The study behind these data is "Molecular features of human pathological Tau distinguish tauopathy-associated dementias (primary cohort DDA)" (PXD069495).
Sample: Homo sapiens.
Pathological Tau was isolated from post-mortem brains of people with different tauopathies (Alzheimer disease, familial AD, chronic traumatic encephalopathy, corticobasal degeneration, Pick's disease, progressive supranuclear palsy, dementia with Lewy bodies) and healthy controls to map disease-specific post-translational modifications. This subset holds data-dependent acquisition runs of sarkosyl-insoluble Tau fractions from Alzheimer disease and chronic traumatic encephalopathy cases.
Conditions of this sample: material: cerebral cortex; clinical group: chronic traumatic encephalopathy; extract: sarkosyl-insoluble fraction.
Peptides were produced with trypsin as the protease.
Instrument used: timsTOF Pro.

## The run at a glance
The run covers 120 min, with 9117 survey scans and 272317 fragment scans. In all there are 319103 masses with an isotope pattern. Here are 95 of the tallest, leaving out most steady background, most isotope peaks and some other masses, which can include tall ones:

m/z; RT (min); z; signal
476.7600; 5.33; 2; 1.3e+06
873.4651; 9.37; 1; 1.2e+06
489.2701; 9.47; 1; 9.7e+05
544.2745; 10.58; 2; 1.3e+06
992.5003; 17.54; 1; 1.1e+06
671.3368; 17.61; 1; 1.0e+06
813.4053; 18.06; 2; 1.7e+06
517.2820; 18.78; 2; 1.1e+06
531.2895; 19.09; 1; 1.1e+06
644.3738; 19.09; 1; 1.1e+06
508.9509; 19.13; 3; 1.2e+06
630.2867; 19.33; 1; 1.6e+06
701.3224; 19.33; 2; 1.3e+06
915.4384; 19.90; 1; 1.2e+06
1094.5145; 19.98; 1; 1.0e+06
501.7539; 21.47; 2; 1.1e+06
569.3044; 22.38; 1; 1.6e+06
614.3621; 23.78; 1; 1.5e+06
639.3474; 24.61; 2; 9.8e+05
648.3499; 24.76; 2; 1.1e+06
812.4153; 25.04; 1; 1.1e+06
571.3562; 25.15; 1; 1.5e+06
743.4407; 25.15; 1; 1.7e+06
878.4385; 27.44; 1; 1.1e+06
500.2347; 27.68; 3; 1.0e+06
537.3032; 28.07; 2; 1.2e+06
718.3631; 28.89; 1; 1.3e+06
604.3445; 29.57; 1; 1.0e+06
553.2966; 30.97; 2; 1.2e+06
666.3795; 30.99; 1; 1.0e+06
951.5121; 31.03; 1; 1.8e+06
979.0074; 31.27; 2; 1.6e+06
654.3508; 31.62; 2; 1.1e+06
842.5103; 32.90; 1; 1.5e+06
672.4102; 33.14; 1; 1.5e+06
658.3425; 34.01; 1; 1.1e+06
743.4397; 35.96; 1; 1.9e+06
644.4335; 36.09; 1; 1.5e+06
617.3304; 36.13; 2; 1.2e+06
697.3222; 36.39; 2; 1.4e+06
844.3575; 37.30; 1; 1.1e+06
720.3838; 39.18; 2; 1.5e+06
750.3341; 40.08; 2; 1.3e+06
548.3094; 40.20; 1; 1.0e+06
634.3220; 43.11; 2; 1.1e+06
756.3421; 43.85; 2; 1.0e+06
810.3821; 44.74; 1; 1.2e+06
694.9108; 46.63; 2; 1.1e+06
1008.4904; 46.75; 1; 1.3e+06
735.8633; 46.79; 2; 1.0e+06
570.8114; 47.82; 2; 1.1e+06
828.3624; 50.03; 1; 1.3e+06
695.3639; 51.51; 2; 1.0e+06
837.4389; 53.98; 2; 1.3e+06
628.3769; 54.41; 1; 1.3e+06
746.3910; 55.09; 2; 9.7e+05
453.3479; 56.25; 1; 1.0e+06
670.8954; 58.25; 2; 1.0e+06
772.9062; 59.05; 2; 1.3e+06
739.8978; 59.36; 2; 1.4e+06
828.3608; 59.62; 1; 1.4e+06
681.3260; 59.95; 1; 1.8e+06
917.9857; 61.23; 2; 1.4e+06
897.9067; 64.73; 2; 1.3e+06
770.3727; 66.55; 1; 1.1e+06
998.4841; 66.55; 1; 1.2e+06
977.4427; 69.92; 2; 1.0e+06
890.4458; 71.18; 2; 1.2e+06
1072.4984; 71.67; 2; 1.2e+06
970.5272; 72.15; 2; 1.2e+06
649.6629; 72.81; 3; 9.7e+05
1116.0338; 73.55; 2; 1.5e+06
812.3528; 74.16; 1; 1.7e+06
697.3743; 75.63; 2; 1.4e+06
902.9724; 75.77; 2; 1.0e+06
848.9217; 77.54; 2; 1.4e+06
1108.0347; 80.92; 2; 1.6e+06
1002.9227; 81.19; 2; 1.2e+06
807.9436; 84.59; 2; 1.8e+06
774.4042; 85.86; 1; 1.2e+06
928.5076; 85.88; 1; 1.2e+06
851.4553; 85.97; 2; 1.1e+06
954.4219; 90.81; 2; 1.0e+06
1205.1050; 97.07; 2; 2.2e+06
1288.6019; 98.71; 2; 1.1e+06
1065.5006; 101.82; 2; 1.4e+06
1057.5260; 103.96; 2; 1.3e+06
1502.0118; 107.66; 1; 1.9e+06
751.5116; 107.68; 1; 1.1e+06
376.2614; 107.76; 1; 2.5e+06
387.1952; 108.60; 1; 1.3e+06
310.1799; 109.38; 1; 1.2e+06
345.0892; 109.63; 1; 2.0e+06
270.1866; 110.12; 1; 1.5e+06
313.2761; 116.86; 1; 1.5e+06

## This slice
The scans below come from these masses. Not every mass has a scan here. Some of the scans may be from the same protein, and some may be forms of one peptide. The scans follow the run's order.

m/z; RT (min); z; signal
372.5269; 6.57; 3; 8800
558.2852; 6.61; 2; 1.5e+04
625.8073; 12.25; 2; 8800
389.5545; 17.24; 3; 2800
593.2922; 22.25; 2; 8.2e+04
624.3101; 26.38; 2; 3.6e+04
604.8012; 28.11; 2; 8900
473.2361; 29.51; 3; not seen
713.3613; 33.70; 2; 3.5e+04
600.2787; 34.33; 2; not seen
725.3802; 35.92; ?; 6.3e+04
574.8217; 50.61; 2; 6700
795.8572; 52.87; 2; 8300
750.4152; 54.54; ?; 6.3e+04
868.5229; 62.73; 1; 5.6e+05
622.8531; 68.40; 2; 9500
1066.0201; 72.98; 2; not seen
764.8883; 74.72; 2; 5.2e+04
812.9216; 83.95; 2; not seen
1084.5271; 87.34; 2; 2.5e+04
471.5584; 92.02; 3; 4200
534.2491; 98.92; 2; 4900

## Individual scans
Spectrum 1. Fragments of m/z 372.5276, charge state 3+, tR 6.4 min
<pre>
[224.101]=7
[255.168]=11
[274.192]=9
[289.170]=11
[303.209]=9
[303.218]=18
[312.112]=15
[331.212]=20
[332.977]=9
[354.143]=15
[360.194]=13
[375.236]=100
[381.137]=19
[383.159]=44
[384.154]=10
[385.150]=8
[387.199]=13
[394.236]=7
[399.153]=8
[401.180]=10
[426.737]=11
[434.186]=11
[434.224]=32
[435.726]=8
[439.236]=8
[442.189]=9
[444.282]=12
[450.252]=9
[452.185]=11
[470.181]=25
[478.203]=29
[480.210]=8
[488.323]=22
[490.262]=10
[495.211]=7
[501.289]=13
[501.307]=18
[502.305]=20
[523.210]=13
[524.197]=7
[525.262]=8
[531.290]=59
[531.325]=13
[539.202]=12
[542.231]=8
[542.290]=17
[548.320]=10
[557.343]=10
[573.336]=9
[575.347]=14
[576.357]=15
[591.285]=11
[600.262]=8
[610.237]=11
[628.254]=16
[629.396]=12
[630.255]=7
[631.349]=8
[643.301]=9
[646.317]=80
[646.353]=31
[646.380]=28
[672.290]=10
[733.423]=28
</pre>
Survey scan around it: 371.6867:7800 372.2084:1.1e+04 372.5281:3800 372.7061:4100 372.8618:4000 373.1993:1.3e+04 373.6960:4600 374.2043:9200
Explained peaks: 274.19 is y2; 375.24 is y3; 488.32 is y4; 575.35 is y5; 646.38 is y6; 733.42 is y7; 470.18 is b4; 628.25 is b6; 557.34 is y5-H2O; 426.74 is y8-H2O^2; 523.21 is b5-H2O; 610.24 is b6-H2O; 442.19 is a4; 600.26 is a6
Suggested sequence: AC(pam)HSASLTVR - almost certain
Protein: Non-POU domain-containing octamer-binding protein (NONO, Q15233)

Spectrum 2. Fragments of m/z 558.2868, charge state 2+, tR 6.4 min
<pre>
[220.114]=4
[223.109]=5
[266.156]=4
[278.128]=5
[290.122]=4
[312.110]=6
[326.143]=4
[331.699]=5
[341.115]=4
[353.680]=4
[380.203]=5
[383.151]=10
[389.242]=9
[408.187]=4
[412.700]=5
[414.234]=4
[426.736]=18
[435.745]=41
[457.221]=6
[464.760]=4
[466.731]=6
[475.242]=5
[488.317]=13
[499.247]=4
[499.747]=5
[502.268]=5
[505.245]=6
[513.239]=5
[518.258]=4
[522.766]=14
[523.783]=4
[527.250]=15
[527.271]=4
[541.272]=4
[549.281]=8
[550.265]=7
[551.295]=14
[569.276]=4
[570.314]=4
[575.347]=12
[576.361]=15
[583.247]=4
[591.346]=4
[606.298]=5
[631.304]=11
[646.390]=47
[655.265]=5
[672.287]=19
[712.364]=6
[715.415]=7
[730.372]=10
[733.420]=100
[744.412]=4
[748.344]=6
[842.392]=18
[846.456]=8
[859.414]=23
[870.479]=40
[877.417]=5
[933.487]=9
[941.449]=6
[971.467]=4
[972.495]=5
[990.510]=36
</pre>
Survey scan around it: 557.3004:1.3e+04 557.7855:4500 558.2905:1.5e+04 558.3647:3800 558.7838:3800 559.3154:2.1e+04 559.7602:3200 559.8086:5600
The same neutral mass as scan 1, in a different charge state and at about the same time. Shared peaks include scan 1's y4, y5, y6 and y7.
Explained peaks: 488.32 is y4; 575.35 is y5; 646.39 is y6; 733.42 is y7; 870.48 is y8; 435.75 is y8^2; 522.77 is y9^2; 383.15 is b3; 842.39 is b8; 941.45 is b9; 715.42 is y7-H2O; 426.74 is y8-H2O^2; 549.28 is prec-H2O^2; 312.11 is internal-C(pam)H
Suggested sequence: AC(pam)HSASLTVR - almost certain
Protein: Non-POU domain-containing octamer-binding protein (NONO, Q15233)

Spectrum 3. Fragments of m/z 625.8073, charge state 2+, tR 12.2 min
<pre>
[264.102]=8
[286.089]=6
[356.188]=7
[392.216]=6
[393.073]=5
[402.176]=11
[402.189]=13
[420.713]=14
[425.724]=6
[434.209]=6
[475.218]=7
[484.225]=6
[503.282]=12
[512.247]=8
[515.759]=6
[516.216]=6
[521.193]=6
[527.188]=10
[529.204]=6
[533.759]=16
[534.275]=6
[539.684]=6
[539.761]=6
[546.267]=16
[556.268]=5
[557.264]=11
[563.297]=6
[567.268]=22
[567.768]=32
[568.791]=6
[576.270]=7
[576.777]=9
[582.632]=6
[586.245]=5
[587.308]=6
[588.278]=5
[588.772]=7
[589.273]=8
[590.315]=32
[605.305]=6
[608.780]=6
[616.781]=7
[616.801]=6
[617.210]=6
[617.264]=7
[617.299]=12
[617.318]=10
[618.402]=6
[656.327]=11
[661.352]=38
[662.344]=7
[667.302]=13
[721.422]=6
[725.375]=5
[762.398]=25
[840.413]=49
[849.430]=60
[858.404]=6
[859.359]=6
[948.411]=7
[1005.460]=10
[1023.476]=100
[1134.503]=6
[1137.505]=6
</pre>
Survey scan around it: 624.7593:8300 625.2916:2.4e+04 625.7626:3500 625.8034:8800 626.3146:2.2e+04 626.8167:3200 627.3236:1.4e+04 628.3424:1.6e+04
Explained peaks: 503.28 is y5; 590.32 is y6; 661.35 is y7; 762.40 is y8; 849.43 is y9; 1023.48 is y10; 576.27 is y11^2; 402.18 is b3; 1005.46 is y10-H2O; 1134.50 is y11-NH3; 567.27 is y11-H2O^2; 859.36 is b9-NH3; 616.80 is prec-H2O^2; 576.78 is y11^2+i
Suggested sequence: VQC(pam)STASGAEVK - almost certain
Protein: Protein phosphatase 1 regulatory subunit 3G (PPP1R3G, B7ZBB8)

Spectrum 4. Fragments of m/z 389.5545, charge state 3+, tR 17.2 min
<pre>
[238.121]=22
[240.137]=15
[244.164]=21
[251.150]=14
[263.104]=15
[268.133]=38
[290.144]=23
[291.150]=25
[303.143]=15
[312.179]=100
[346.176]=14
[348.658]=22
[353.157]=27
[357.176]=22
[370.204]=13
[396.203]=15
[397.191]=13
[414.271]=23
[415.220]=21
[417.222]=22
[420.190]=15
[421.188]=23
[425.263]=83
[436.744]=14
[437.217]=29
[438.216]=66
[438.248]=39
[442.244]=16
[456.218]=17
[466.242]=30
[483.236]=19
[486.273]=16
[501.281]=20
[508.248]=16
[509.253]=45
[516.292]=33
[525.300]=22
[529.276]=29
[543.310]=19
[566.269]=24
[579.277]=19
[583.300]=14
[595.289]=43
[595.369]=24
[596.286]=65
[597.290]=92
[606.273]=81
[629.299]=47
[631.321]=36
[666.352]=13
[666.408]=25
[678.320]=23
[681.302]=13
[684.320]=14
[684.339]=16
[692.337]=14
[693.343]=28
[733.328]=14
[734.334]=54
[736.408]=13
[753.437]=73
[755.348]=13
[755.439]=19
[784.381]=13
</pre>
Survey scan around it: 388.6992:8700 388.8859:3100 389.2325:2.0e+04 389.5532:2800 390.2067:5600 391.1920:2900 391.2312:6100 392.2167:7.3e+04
Explained peaks: 312.18 is y2; 425.26 is y3; 595.37 is y5; 666.41 is y6; 753.44 is y7; 736.41 is y7-NH3; 436.74 is y8-H2O^2; 396.20 is b3-H2O; 483.24 is b4-H2O; 353.16 is internal-HSAG
Suggested sequence: YIHSAGIIHR - highly likely
Protein: Mitogen-activated protein kinase 11 (MAPK11, Q15759) (or a close relative)

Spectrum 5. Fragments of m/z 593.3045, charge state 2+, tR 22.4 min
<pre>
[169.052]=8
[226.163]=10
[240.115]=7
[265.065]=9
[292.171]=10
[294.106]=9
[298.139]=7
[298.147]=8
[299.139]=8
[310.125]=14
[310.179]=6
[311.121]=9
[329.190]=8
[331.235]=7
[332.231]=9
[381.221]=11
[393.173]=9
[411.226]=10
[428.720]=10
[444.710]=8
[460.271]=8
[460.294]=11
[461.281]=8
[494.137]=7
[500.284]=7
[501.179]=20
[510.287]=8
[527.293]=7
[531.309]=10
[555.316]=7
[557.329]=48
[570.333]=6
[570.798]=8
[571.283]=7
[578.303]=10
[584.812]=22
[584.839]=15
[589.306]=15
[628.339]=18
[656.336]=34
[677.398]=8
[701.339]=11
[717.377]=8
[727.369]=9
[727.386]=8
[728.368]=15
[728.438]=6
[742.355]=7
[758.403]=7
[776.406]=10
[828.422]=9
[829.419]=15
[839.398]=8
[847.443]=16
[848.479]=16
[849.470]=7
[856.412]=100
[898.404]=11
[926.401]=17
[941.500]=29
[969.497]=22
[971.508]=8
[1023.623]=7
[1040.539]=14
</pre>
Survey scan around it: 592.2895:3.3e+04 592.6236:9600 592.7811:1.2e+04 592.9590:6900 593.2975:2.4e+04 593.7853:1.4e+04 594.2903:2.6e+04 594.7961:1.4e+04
Explained peaks: 460.27 is y4; 557.33 is y5; 848.48 is y7; 501.18 is b3; 926.40 is b7; 310.13 is a2; 898.40 is a7
Suggested sequence: C(pam)YYKPAEIK - almost certain
Protein: Phosphorylase b kinase regulatory subunit beta (PHKB, Q93100)
Probable co-eluting peptide: RQELEAELAK, charge 2, m/z 593.83; its peaks: 527.29 is b4; 531.31 is y5; 656.34 is b5; 727.37 is b6; 856.41 is b7; 969.50 is b8

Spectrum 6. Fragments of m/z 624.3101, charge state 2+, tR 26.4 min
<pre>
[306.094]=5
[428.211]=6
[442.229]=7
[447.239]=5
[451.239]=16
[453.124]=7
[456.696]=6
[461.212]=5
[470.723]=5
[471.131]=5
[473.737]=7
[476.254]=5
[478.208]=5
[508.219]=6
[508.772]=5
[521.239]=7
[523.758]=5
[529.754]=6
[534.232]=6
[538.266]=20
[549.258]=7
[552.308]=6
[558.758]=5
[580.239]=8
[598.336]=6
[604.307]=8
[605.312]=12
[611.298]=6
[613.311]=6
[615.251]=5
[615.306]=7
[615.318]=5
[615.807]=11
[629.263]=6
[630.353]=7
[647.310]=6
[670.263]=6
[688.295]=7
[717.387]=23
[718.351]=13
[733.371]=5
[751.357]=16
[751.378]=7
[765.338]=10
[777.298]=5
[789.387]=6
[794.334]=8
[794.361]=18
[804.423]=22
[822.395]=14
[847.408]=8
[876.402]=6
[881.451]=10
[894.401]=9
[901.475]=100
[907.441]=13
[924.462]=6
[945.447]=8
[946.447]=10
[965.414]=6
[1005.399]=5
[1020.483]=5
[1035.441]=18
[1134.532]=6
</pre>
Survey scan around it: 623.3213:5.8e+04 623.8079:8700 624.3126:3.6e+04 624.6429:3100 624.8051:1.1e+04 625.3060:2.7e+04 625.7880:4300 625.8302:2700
Explained peaks: 476.25 is y4; 604.31 is y5; 717.39 is y6; 804.42 is y7; 901.48 is y8; 451.24 is y8^2; 538.27 is y9^2; 529.75 is y9-NH3^2; 615.31 is prec-H2O^2; 442.23 is internal-LQEA
Suggested sequence: TAC(pam)PSLQEATR - almost certain
Protein: Kinase non-catalytic C-lobe domain-containing protein 1 (KNDC1, Q76NI1)

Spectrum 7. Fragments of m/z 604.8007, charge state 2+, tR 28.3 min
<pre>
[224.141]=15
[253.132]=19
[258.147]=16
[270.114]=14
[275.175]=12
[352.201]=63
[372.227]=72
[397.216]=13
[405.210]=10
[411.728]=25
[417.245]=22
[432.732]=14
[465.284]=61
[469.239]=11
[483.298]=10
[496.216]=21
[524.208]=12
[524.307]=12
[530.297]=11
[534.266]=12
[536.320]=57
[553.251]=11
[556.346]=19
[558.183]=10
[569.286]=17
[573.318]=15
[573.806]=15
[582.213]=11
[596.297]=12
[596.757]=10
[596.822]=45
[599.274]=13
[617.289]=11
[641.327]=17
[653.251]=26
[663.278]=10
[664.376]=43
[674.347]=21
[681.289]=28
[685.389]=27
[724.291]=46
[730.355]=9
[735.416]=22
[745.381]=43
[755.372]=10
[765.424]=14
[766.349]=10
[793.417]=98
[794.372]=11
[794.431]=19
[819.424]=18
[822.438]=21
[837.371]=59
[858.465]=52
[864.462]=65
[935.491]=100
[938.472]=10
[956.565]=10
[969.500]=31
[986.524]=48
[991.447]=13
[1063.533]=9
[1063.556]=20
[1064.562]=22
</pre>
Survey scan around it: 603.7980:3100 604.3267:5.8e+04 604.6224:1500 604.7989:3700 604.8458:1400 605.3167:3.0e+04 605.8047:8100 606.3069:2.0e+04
Explained peaks: 275.18 is y3; 372.23 is y4; 556.35 is y6; 685.39 is y7; 822.44 is y8; 411.73 is y8^2; 469.24 is y9^2; 569.29 is y11^2; 524.21 is b5; 653.25 is b6; 724.29 is b7; 837.37 is b8; 991.45 is b10; 258.15 is y3-NH3; 496.22 is a5; 596.30 is prec-NH3^2
Suggested sequence: AAEDHEALPGAK - almost certain
Protein: N-acetylaspartate synthetase (NAT8L, Q8N9F0)

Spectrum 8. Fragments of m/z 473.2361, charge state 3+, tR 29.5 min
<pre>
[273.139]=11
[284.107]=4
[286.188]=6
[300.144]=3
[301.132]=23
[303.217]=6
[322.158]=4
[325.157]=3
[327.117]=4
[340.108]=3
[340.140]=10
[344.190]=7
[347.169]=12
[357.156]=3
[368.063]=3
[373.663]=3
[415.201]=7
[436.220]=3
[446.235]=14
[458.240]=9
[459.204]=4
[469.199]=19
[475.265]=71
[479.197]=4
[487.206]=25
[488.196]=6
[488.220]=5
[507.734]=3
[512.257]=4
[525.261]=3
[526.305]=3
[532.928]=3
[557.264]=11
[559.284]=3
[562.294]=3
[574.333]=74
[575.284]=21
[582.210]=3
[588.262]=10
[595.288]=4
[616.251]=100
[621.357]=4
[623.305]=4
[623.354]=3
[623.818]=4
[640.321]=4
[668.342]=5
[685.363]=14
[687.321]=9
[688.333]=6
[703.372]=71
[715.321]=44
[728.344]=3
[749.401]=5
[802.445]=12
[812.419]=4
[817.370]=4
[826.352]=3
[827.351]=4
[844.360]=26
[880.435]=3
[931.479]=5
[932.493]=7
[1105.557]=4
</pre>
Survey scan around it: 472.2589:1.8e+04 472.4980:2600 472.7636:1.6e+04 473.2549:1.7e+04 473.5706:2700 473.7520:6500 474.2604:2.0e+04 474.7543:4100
Explained peaks: 303.22 is y2; 475.27 is y4; 574.33 is y5; 703.37 is y6; 802.45 is y7; 931.48 is y8; 559.28 is y9^2; 301.13 is b2; 487.21 is b3; 616.25 is b4; 715.32 is b5; 844.36 is b6; 286.19 is y2-NH3; 458.24 is y4-NH3; 685.36 is y6-H2O; 469.20 is b3-H2O; 826.35 is b6-H2O; 273.14 is a2; 687.32 is a5; 415.20 is internal-WEV
Suggested sequence: HYWEVEVGDRK - almost certain
Protein: Butyrophilin subfamily 3 member A3 (BTN3A3, O00478) (or a close relative)

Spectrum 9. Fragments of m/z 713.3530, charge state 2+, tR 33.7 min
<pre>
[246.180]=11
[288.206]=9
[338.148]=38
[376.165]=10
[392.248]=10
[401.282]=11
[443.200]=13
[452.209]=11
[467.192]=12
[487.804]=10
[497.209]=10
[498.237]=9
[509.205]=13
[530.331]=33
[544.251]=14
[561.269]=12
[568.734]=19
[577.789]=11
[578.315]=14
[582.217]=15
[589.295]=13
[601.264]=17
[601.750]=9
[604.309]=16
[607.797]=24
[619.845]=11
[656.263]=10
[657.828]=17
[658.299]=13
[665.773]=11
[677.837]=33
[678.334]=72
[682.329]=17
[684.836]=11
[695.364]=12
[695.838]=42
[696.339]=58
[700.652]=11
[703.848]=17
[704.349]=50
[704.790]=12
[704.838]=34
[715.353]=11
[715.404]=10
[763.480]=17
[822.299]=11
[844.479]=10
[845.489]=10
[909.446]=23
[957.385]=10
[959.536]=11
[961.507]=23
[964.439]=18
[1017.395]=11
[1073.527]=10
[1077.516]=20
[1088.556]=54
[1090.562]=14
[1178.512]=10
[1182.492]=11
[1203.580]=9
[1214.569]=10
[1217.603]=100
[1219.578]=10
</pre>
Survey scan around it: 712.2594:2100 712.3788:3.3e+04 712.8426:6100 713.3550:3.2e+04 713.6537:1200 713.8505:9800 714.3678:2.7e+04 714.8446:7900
Explained peaks: 288.21 is y2; 401.28 is y3; 530.33 is y4; 844.48 is y7; 1088.56 is y9; 1217.60 is y10; 677.84 is y11^2; 338.15 is b3; 467.19 is b4; 582.22 is b5; 704.35 is prec-H2O^2; 704.84 is prec-NH3^2; 845.49 is y7+i
Suggested sequence: AHEEDNTVELLR - almost certain
Protein: N-acetylaspartate synthetase (NAT8L, Q8N9F0)

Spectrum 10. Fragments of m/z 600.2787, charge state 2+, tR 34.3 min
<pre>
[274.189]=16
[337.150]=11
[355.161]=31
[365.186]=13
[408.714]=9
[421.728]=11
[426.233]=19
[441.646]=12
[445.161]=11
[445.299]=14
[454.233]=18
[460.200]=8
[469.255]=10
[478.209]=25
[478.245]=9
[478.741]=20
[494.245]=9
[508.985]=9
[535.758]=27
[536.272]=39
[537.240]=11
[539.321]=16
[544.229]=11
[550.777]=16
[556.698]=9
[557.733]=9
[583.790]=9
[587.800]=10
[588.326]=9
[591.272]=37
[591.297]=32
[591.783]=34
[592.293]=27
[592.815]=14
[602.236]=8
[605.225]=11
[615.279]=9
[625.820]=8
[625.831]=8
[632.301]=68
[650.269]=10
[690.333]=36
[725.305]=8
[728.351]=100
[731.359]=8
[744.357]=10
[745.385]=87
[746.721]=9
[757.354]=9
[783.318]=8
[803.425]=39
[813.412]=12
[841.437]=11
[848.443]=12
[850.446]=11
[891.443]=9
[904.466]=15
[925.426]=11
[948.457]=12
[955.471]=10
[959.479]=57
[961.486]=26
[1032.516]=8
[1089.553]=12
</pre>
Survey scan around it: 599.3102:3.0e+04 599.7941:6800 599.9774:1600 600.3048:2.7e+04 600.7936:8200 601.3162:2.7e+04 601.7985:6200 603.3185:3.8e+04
Explained peaks: 478.21 is y3; 591.30 is y4; 728.35 is y5; 841.44 is y6; 955.47 is y8; 478.25 is y8^2; 535.76 is y9^2; 460.20 is y3-H2O; 591.27 is prec-H2O^2
Suggested sequence: EDGGIHLEC(pam)R - almost certain
Protein: Butyrophilin subfamily 3 member A3 (BTN3A3, O00478) (or a close relative)

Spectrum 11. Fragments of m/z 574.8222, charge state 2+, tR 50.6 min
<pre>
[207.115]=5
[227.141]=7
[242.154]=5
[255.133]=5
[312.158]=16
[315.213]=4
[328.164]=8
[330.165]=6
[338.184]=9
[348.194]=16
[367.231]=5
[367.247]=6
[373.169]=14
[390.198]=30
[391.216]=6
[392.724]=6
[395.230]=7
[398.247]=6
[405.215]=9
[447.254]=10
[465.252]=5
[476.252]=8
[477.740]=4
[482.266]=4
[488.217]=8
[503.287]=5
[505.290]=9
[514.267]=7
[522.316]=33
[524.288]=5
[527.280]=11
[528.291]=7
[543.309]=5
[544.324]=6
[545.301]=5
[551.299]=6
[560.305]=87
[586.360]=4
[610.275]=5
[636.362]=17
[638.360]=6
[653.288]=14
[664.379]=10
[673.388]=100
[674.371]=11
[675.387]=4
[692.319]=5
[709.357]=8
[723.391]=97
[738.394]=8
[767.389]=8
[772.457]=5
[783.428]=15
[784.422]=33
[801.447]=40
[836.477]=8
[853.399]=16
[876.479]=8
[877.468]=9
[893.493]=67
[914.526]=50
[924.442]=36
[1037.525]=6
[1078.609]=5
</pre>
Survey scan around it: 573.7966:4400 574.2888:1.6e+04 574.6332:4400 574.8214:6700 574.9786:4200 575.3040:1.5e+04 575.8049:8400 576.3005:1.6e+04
Explained peaks: 390.20 is y3; 503.29 is y4; 560.31 is y5; 673.39 is y6; 801.45 is y7; 914.53 is y8; 348.19 is b3; 476.25 is b4; 373.17 is y3-NH3; 783.43 is y7-H2O; 784.42 is y7-NH3; 207.12 is a2; 405.22 is internal-YLQ
Suggested sequence: AYLQLGINEK - almost certain
Protein: Phosphorylase b kinase regulatory subunit beta (PHKB, Q93100)

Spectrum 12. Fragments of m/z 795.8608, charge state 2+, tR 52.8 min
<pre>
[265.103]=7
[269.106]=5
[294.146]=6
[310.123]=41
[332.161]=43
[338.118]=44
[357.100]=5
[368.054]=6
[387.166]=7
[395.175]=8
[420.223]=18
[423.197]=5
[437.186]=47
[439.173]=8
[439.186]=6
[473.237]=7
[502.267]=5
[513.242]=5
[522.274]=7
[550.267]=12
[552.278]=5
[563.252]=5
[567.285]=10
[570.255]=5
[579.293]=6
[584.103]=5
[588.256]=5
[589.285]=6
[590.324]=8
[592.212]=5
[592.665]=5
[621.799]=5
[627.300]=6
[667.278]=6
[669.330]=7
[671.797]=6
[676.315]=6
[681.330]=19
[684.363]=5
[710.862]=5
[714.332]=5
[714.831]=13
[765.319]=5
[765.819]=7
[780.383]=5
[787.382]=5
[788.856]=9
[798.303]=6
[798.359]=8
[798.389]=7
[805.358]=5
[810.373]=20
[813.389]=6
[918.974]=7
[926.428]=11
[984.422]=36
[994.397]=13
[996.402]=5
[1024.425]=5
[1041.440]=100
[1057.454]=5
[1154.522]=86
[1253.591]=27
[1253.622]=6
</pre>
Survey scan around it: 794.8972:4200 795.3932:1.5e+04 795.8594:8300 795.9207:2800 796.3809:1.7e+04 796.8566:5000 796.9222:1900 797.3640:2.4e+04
Explained peaks: 420.22 is y4; 567.29 is y5; 681.33 is y6; 810.37 is y7; 984.42 is y8; 1041.44 is y9; 1154.52 is y10; 1253.59 is y11; 627.30 is y11^2; 714.33 is y12^2; 338.12 is b2; 437.19 is b3; 550.27 is b4; 1024.43 is b8; 332.16 is y6-H2O^2; 589.29 is b5-H2O; 310.12 is a2; 522.27 is a4
Suggested sequence: YC(pam)VLGC(pam)ENFTSGR - almost certain
Protein: Butyrophilin subfamily 3 member A3 (BTN3A3, O00478)

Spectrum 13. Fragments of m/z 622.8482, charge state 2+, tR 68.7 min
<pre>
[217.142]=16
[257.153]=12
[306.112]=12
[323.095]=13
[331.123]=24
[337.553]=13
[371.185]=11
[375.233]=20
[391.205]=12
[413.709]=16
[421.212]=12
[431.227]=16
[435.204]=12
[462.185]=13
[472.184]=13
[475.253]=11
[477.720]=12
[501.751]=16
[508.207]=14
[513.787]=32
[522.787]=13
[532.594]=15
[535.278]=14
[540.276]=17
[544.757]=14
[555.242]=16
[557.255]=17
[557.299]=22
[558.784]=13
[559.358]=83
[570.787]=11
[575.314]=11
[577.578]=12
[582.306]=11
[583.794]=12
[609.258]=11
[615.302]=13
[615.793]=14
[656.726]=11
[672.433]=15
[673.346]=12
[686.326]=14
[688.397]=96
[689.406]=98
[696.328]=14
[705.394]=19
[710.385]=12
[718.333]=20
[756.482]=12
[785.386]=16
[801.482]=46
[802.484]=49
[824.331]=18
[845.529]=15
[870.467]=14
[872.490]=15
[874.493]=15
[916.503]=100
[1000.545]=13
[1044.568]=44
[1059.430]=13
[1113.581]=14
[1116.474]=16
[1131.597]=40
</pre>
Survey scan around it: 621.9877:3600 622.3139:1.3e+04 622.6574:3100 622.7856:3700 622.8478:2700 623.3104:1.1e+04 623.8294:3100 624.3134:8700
Explained peaks: 375.23 is y3; 559.36 is y5; 688.40 is y6; 801.48 is y7; 916.50 is y8; 1044.57 is y9; 522.79 is y9^2; 1131.60 is y10; 557.30 is b5; 686.33 is b6; 870.47 is b8; 513.79 is y9-H2O^2; 1113.58 is y10-H2O; 540.28 is b5-NH3; 331.12 is internal-SQD
Suggested sequence: LSQDLEALLSR - almost certain
Protein: Kinase non-catalytic C-lobe domain-containing protein 1 (KNDC1, Q76NI1)

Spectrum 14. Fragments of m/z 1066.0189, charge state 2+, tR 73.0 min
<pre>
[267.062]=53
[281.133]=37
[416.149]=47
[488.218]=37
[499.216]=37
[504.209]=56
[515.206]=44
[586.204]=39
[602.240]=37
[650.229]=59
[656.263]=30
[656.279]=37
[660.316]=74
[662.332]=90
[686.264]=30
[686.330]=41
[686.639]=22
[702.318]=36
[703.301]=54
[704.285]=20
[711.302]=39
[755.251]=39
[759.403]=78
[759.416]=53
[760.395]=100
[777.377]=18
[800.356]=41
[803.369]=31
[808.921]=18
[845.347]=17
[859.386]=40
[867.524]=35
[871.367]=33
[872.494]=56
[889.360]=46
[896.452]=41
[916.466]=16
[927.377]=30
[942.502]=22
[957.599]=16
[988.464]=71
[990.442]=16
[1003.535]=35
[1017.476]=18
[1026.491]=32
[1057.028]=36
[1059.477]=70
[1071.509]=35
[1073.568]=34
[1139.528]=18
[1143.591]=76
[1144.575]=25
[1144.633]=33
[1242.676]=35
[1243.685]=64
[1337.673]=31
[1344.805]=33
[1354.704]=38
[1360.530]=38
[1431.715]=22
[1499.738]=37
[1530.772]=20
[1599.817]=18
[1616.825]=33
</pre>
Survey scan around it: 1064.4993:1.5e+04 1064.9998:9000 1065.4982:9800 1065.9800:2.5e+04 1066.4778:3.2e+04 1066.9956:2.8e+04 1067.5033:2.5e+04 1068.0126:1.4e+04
Explained peaks: 759.40 is y7; 872.49 is y8; 1143.59 is y11; 1242.68 is y12; 1616.83 is y15; 808.92 is y15^2; 416.15 is b4; 515.21 is b5; 602.24 is b6; 703.30 is b7; 889.36 is b8; 1059.48 is b10; 1599.82 is y15-NH3; 686.26 is b7-NH3; 871.37 is b8-H2O; 1057.03 is prec-H2O^2
Suggested sequence: NADDVSTWVAAEIVTSHTSK - highly likely
Protein: Kinase non-catalytic C-lobe domain-containing protein 1 (KNDC1, Q76NI1)

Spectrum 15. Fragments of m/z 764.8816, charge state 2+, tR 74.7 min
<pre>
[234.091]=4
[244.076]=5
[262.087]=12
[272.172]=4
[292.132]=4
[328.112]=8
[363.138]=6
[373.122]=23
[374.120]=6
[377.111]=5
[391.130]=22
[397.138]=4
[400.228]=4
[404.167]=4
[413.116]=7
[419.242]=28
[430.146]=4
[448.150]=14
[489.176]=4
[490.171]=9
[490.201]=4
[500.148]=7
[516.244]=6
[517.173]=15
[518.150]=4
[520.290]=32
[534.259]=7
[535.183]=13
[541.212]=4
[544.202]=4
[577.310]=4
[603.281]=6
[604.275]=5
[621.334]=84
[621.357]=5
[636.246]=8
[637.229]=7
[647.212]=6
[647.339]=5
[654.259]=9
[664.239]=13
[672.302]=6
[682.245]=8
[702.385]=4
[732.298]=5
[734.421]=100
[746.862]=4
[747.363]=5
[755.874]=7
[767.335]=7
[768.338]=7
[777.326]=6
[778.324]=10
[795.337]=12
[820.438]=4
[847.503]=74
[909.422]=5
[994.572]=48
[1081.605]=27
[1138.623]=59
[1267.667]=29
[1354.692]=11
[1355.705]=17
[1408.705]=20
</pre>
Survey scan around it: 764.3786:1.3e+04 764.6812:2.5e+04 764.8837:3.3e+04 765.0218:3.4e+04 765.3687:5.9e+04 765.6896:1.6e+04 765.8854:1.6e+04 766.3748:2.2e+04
Explained peaks: 272.17 is y2; 419.24 is y3; 520.29 is y4; 621.33 is y5; 734.42 is y6; 847.50 is y7; 994.57 is y8; 1081.61 is y9; 1138.62 is y10; 1267.67 is y11; 1354.69 is y12; 262.09 is b2; 391.13 is b3; 448.15 is b4; 535.18 is b5; 682.25 is b6; 795.34 is b7; 244.08 is b2-H2O; 373.12 is b3-H2O; 430.15 is b4-H2O; 517.17 is b5-H2O; 664.24 is b6-H2O; 777.33 is b7-H2O; 234.09 is a2; 363.14 is a3; 654.26 is a6; 767.34 is a7; 755.87 is prec-H2O^2; 292.13 is internal-GSF; 768.34 is a7+i; 1355.71 is y12+i
Suggested sequence: C(pam)SEGSFLLTTFPR - almost certain
Protein: Non-POU domain-containing octamer-binding protein (NONO, Q15233)

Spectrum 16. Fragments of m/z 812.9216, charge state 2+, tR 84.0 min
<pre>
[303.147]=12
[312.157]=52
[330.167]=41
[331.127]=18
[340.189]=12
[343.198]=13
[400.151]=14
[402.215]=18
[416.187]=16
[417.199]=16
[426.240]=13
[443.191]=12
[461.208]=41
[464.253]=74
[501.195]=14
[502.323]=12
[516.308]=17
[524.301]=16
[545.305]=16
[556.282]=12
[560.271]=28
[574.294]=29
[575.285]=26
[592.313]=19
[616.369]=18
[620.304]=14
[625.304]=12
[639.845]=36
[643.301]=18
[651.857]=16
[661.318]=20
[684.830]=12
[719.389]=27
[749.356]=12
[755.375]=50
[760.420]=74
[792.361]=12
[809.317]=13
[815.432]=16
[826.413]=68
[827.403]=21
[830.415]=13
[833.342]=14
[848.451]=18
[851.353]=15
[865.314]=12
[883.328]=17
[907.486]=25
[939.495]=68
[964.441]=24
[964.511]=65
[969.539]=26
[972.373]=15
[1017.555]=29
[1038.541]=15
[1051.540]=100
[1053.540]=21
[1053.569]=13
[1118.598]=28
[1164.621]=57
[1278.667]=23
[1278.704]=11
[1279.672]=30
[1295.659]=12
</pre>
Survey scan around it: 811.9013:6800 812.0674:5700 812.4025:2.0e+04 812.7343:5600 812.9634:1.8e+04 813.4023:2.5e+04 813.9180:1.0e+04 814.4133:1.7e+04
Explained peaks: 502.32 is y4; 616.37 is y5; 760.42 is y7; 907.49 is y8; 964.51 is y9; 1051.54 is y10; 1164.62 is y11; 1295.66 is y12; 330.17 is b3; 461.21 is b4; 574.29 is b5; 661.32 is b6; 312.16 is b3-H2O; 443.19 is b4-H2O; 556.28 is b5-H2O; 643.30 is b6-H2O; 331.13 is internal-SNE
Suggested sequence: DTLMLSGFGSNEILK - almost certain
Protein: TBC1 domain family member 17 (TBC1D17, Q9HA65)

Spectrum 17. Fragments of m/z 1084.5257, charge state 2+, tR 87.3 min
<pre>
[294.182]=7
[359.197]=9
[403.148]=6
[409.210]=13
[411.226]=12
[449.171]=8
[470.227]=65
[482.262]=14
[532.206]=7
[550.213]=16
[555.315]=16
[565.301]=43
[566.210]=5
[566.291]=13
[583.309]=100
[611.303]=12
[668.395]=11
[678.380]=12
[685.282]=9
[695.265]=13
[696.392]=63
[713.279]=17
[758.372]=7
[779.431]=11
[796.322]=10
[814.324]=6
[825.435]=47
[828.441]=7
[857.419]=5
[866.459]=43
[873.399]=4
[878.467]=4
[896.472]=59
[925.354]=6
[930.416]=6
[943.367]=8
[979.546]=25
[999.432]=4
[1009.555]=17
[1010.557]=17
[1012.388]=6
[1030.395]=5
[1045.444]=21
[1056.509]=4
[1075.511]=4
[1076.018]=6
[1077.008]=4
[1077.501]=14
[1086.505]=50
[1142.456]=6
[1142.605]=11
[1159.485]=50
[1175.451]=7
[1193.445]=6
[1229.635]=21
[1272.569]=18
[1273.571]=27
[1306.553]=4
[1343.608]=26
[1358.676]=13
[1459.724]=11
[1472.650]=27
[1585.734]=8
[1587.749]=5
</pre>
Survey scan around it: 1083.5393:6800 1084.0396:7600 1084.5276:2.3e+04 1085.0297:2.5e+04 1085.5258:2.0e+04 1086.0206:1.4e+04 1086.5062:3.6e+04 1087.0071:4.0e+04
Explained peaks: 294.18 is y2; 409.21 is y3; 565.30 is y5; 678.38 is y6; 779.43 is y7; 866.46 is y8; 979.55 is y9; 1142.61 is y10; 1229.64 is y11; 1358.68 is y12; 1459.72 is y13; 449.17 is b4; 1472.65 is b13-H2O; 1585.73 is b14-H2O; 1075.51 is prec-H2O^2; 1076.02 is prec-H2O^2+i
Suggested sequence: FADDPYTESYISTIGVDFK - highly likely
Protein: Putative Ras-related protein Rab-1C (RAB1C, Q92928)

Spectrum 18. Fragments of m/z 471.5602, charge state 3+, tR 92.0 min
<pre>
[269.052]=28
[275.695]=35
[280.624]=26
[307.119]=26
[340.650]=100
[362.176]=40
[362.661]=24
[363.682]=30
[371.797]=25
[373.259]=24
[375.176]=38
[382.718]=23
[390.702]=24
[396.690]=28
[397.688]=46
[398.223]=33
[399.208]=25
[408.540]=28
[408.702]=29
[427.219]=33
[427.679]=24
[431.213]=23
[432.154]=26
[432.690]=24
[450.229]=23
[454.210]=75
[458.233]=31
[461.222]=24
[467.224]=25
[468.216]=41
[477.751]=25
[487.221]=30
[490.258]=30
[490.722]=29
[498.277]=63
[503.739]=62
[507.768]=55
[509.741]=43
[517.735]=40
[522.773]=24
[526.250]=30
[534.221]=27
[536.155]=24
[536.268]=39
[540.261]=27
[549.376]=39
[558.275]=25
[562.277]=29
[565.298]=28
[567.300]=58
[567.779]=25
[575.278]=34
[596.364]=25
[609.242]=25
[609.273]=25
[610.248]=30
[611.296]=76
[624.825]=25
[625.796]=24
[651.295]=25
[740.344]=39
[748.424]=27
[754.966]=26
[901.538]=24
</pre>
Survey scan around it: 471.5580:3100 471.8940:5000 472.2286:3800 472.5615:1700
Explained peaks: 461.22 is b9^2
Suggested sequence: (ac)-AEAAPARDPETDK - less likely or AVAC(pam)SKYEEDVK - less likely
More than one sequence is compatible with the scan.
Protein: Zinc finger protein 783 (ZNF783, Q6ZMS7), if the peptide is right

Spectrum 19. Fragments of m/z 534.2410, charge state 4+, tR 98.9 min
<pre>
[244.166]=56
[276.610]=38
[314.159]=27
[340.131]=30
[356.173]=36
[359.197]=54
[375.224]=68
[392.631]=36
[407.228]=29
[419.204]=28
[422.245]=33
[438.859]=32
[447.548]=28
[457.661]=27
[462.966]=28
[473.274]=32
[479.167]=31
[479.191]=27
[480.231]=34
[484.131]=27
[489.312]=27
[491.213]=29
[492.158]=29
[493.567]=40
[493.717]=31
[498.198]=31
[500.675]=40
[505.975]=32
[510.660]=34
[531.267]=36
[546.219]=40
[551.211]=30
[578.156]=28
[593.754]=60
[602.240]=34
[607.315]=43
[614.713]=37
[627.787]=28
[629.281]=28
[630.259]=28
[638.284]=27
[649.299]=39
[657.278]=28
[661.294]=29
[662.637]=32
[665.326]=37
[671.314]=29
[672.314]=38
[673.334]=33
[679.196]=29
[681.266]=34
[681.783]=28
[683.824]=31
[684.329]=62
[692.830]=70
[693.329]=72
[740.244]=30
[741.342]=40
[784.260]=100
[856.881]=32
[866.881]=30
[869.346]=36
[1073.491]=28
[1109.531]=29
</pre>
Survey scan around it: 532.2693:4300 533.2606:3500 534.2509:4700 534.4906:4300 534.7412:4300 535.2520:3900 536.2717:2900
Explained peaks: 359.20 is y3
Suggested sequence: SGSSSTSRSSSSSSSSGSPSPSR with an M+1 precursor - less likely
Protein: RNA-binding protein with serine-rich domain 1 (RNPS1, Q15287), if the peptide is right

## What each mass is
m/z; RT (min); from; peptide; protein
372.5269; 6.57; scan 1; AC(pam)HSASLTVR; NONO
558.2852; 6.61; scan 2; AC(pam)HSASLTVR; NONO
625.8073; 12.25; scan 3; VQC(pam)STASGAEVK; PPP1R3G
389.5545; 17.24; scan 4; YIHSAGIIHR; MAPK11 (or a close relative)
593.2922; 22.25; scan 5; C(pam)YYKPAEIK; PHKB
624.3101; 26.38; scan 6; TAC(pam)PSLQEATR; KNDC1
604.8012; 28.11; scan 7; AAEDHEALPGAK; NAT8L
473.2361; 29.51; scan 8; HYWEVEVGDRK; BTN3A3 (or a close relative)
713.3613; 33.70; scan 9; AHEEDNTVELLR; NAT8L
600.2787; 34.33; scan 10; EDGGIHLEC(pam)R; BTN3A3 (or a close relative)
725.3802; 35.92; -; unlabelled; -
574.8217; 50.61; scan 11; AYLQLGINEK; PHKB
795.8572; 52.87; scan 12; YC(pam)VLGC(pam)ENFTSGR; BTN3A3
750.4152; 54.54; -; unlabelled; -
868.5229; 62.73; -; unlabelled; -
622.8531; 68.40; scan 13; LSQDLEALLSR; KNDC1
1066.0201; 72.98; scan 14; NADDVSTWVAAEIVTSHTSK; KNDC1
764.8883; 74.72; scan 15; C(pam)SEGSFLLTTFPR; NONO
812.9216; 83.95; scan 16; DTLMLSGFGSNEILK; TBC1D17
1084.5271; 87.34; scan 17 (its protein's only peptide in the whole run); FADDPYTESYISTIGVDFK; RAB1C (rests on one peptide)
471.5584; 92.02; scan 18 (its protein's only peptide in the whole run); (ac)-AEAAPARDPETDK (only a guess); ZNF783, if the peptide is right (rests on one peptide)
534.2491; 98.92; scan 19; SGSSSTSRSSSSSSSSGSPSPSR with an M+1 precursor (only a guess); RNPS1, if the peptide is right

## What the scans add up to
- Scans 1, 2 and 15: 2 peptides of Non-POU domain-containing octamer-binding protein (NONO, Q15233). These scans cover residues 144-153 and 208-220 of its 471 residues.
- Scans 5 and 11: 2 peptides of Phosphorylase b kinase regulatory subunit beta (PHKB, Q93100). These scans cover residues 348-356 and 537-546 of its 1093 residues.
- Scans 6, 13 and 14: 3 peptides of Kinase non-catalytic C-lobe domain-containing protein 1 (KNDC1, Q76NI1). These scans cover residues 146-156, 888-898 and 1540-1559 of its 1749 residues.
- Scans 7 and 9: 2 peptides of N-acetylaspartate synthetase (NAT8L, Q8N9F0). These scans cover residues 16-27 and 201-212 of its 302 residues.
- Scans 8, 10 and 12: 3 peptides of Butyrophilin subfamily 3 member A3 (BTN3A3, O00478). These scans cover residues 158-167 and 382-405 of its 584 residues. 2 of the peptides could also come from a close relative.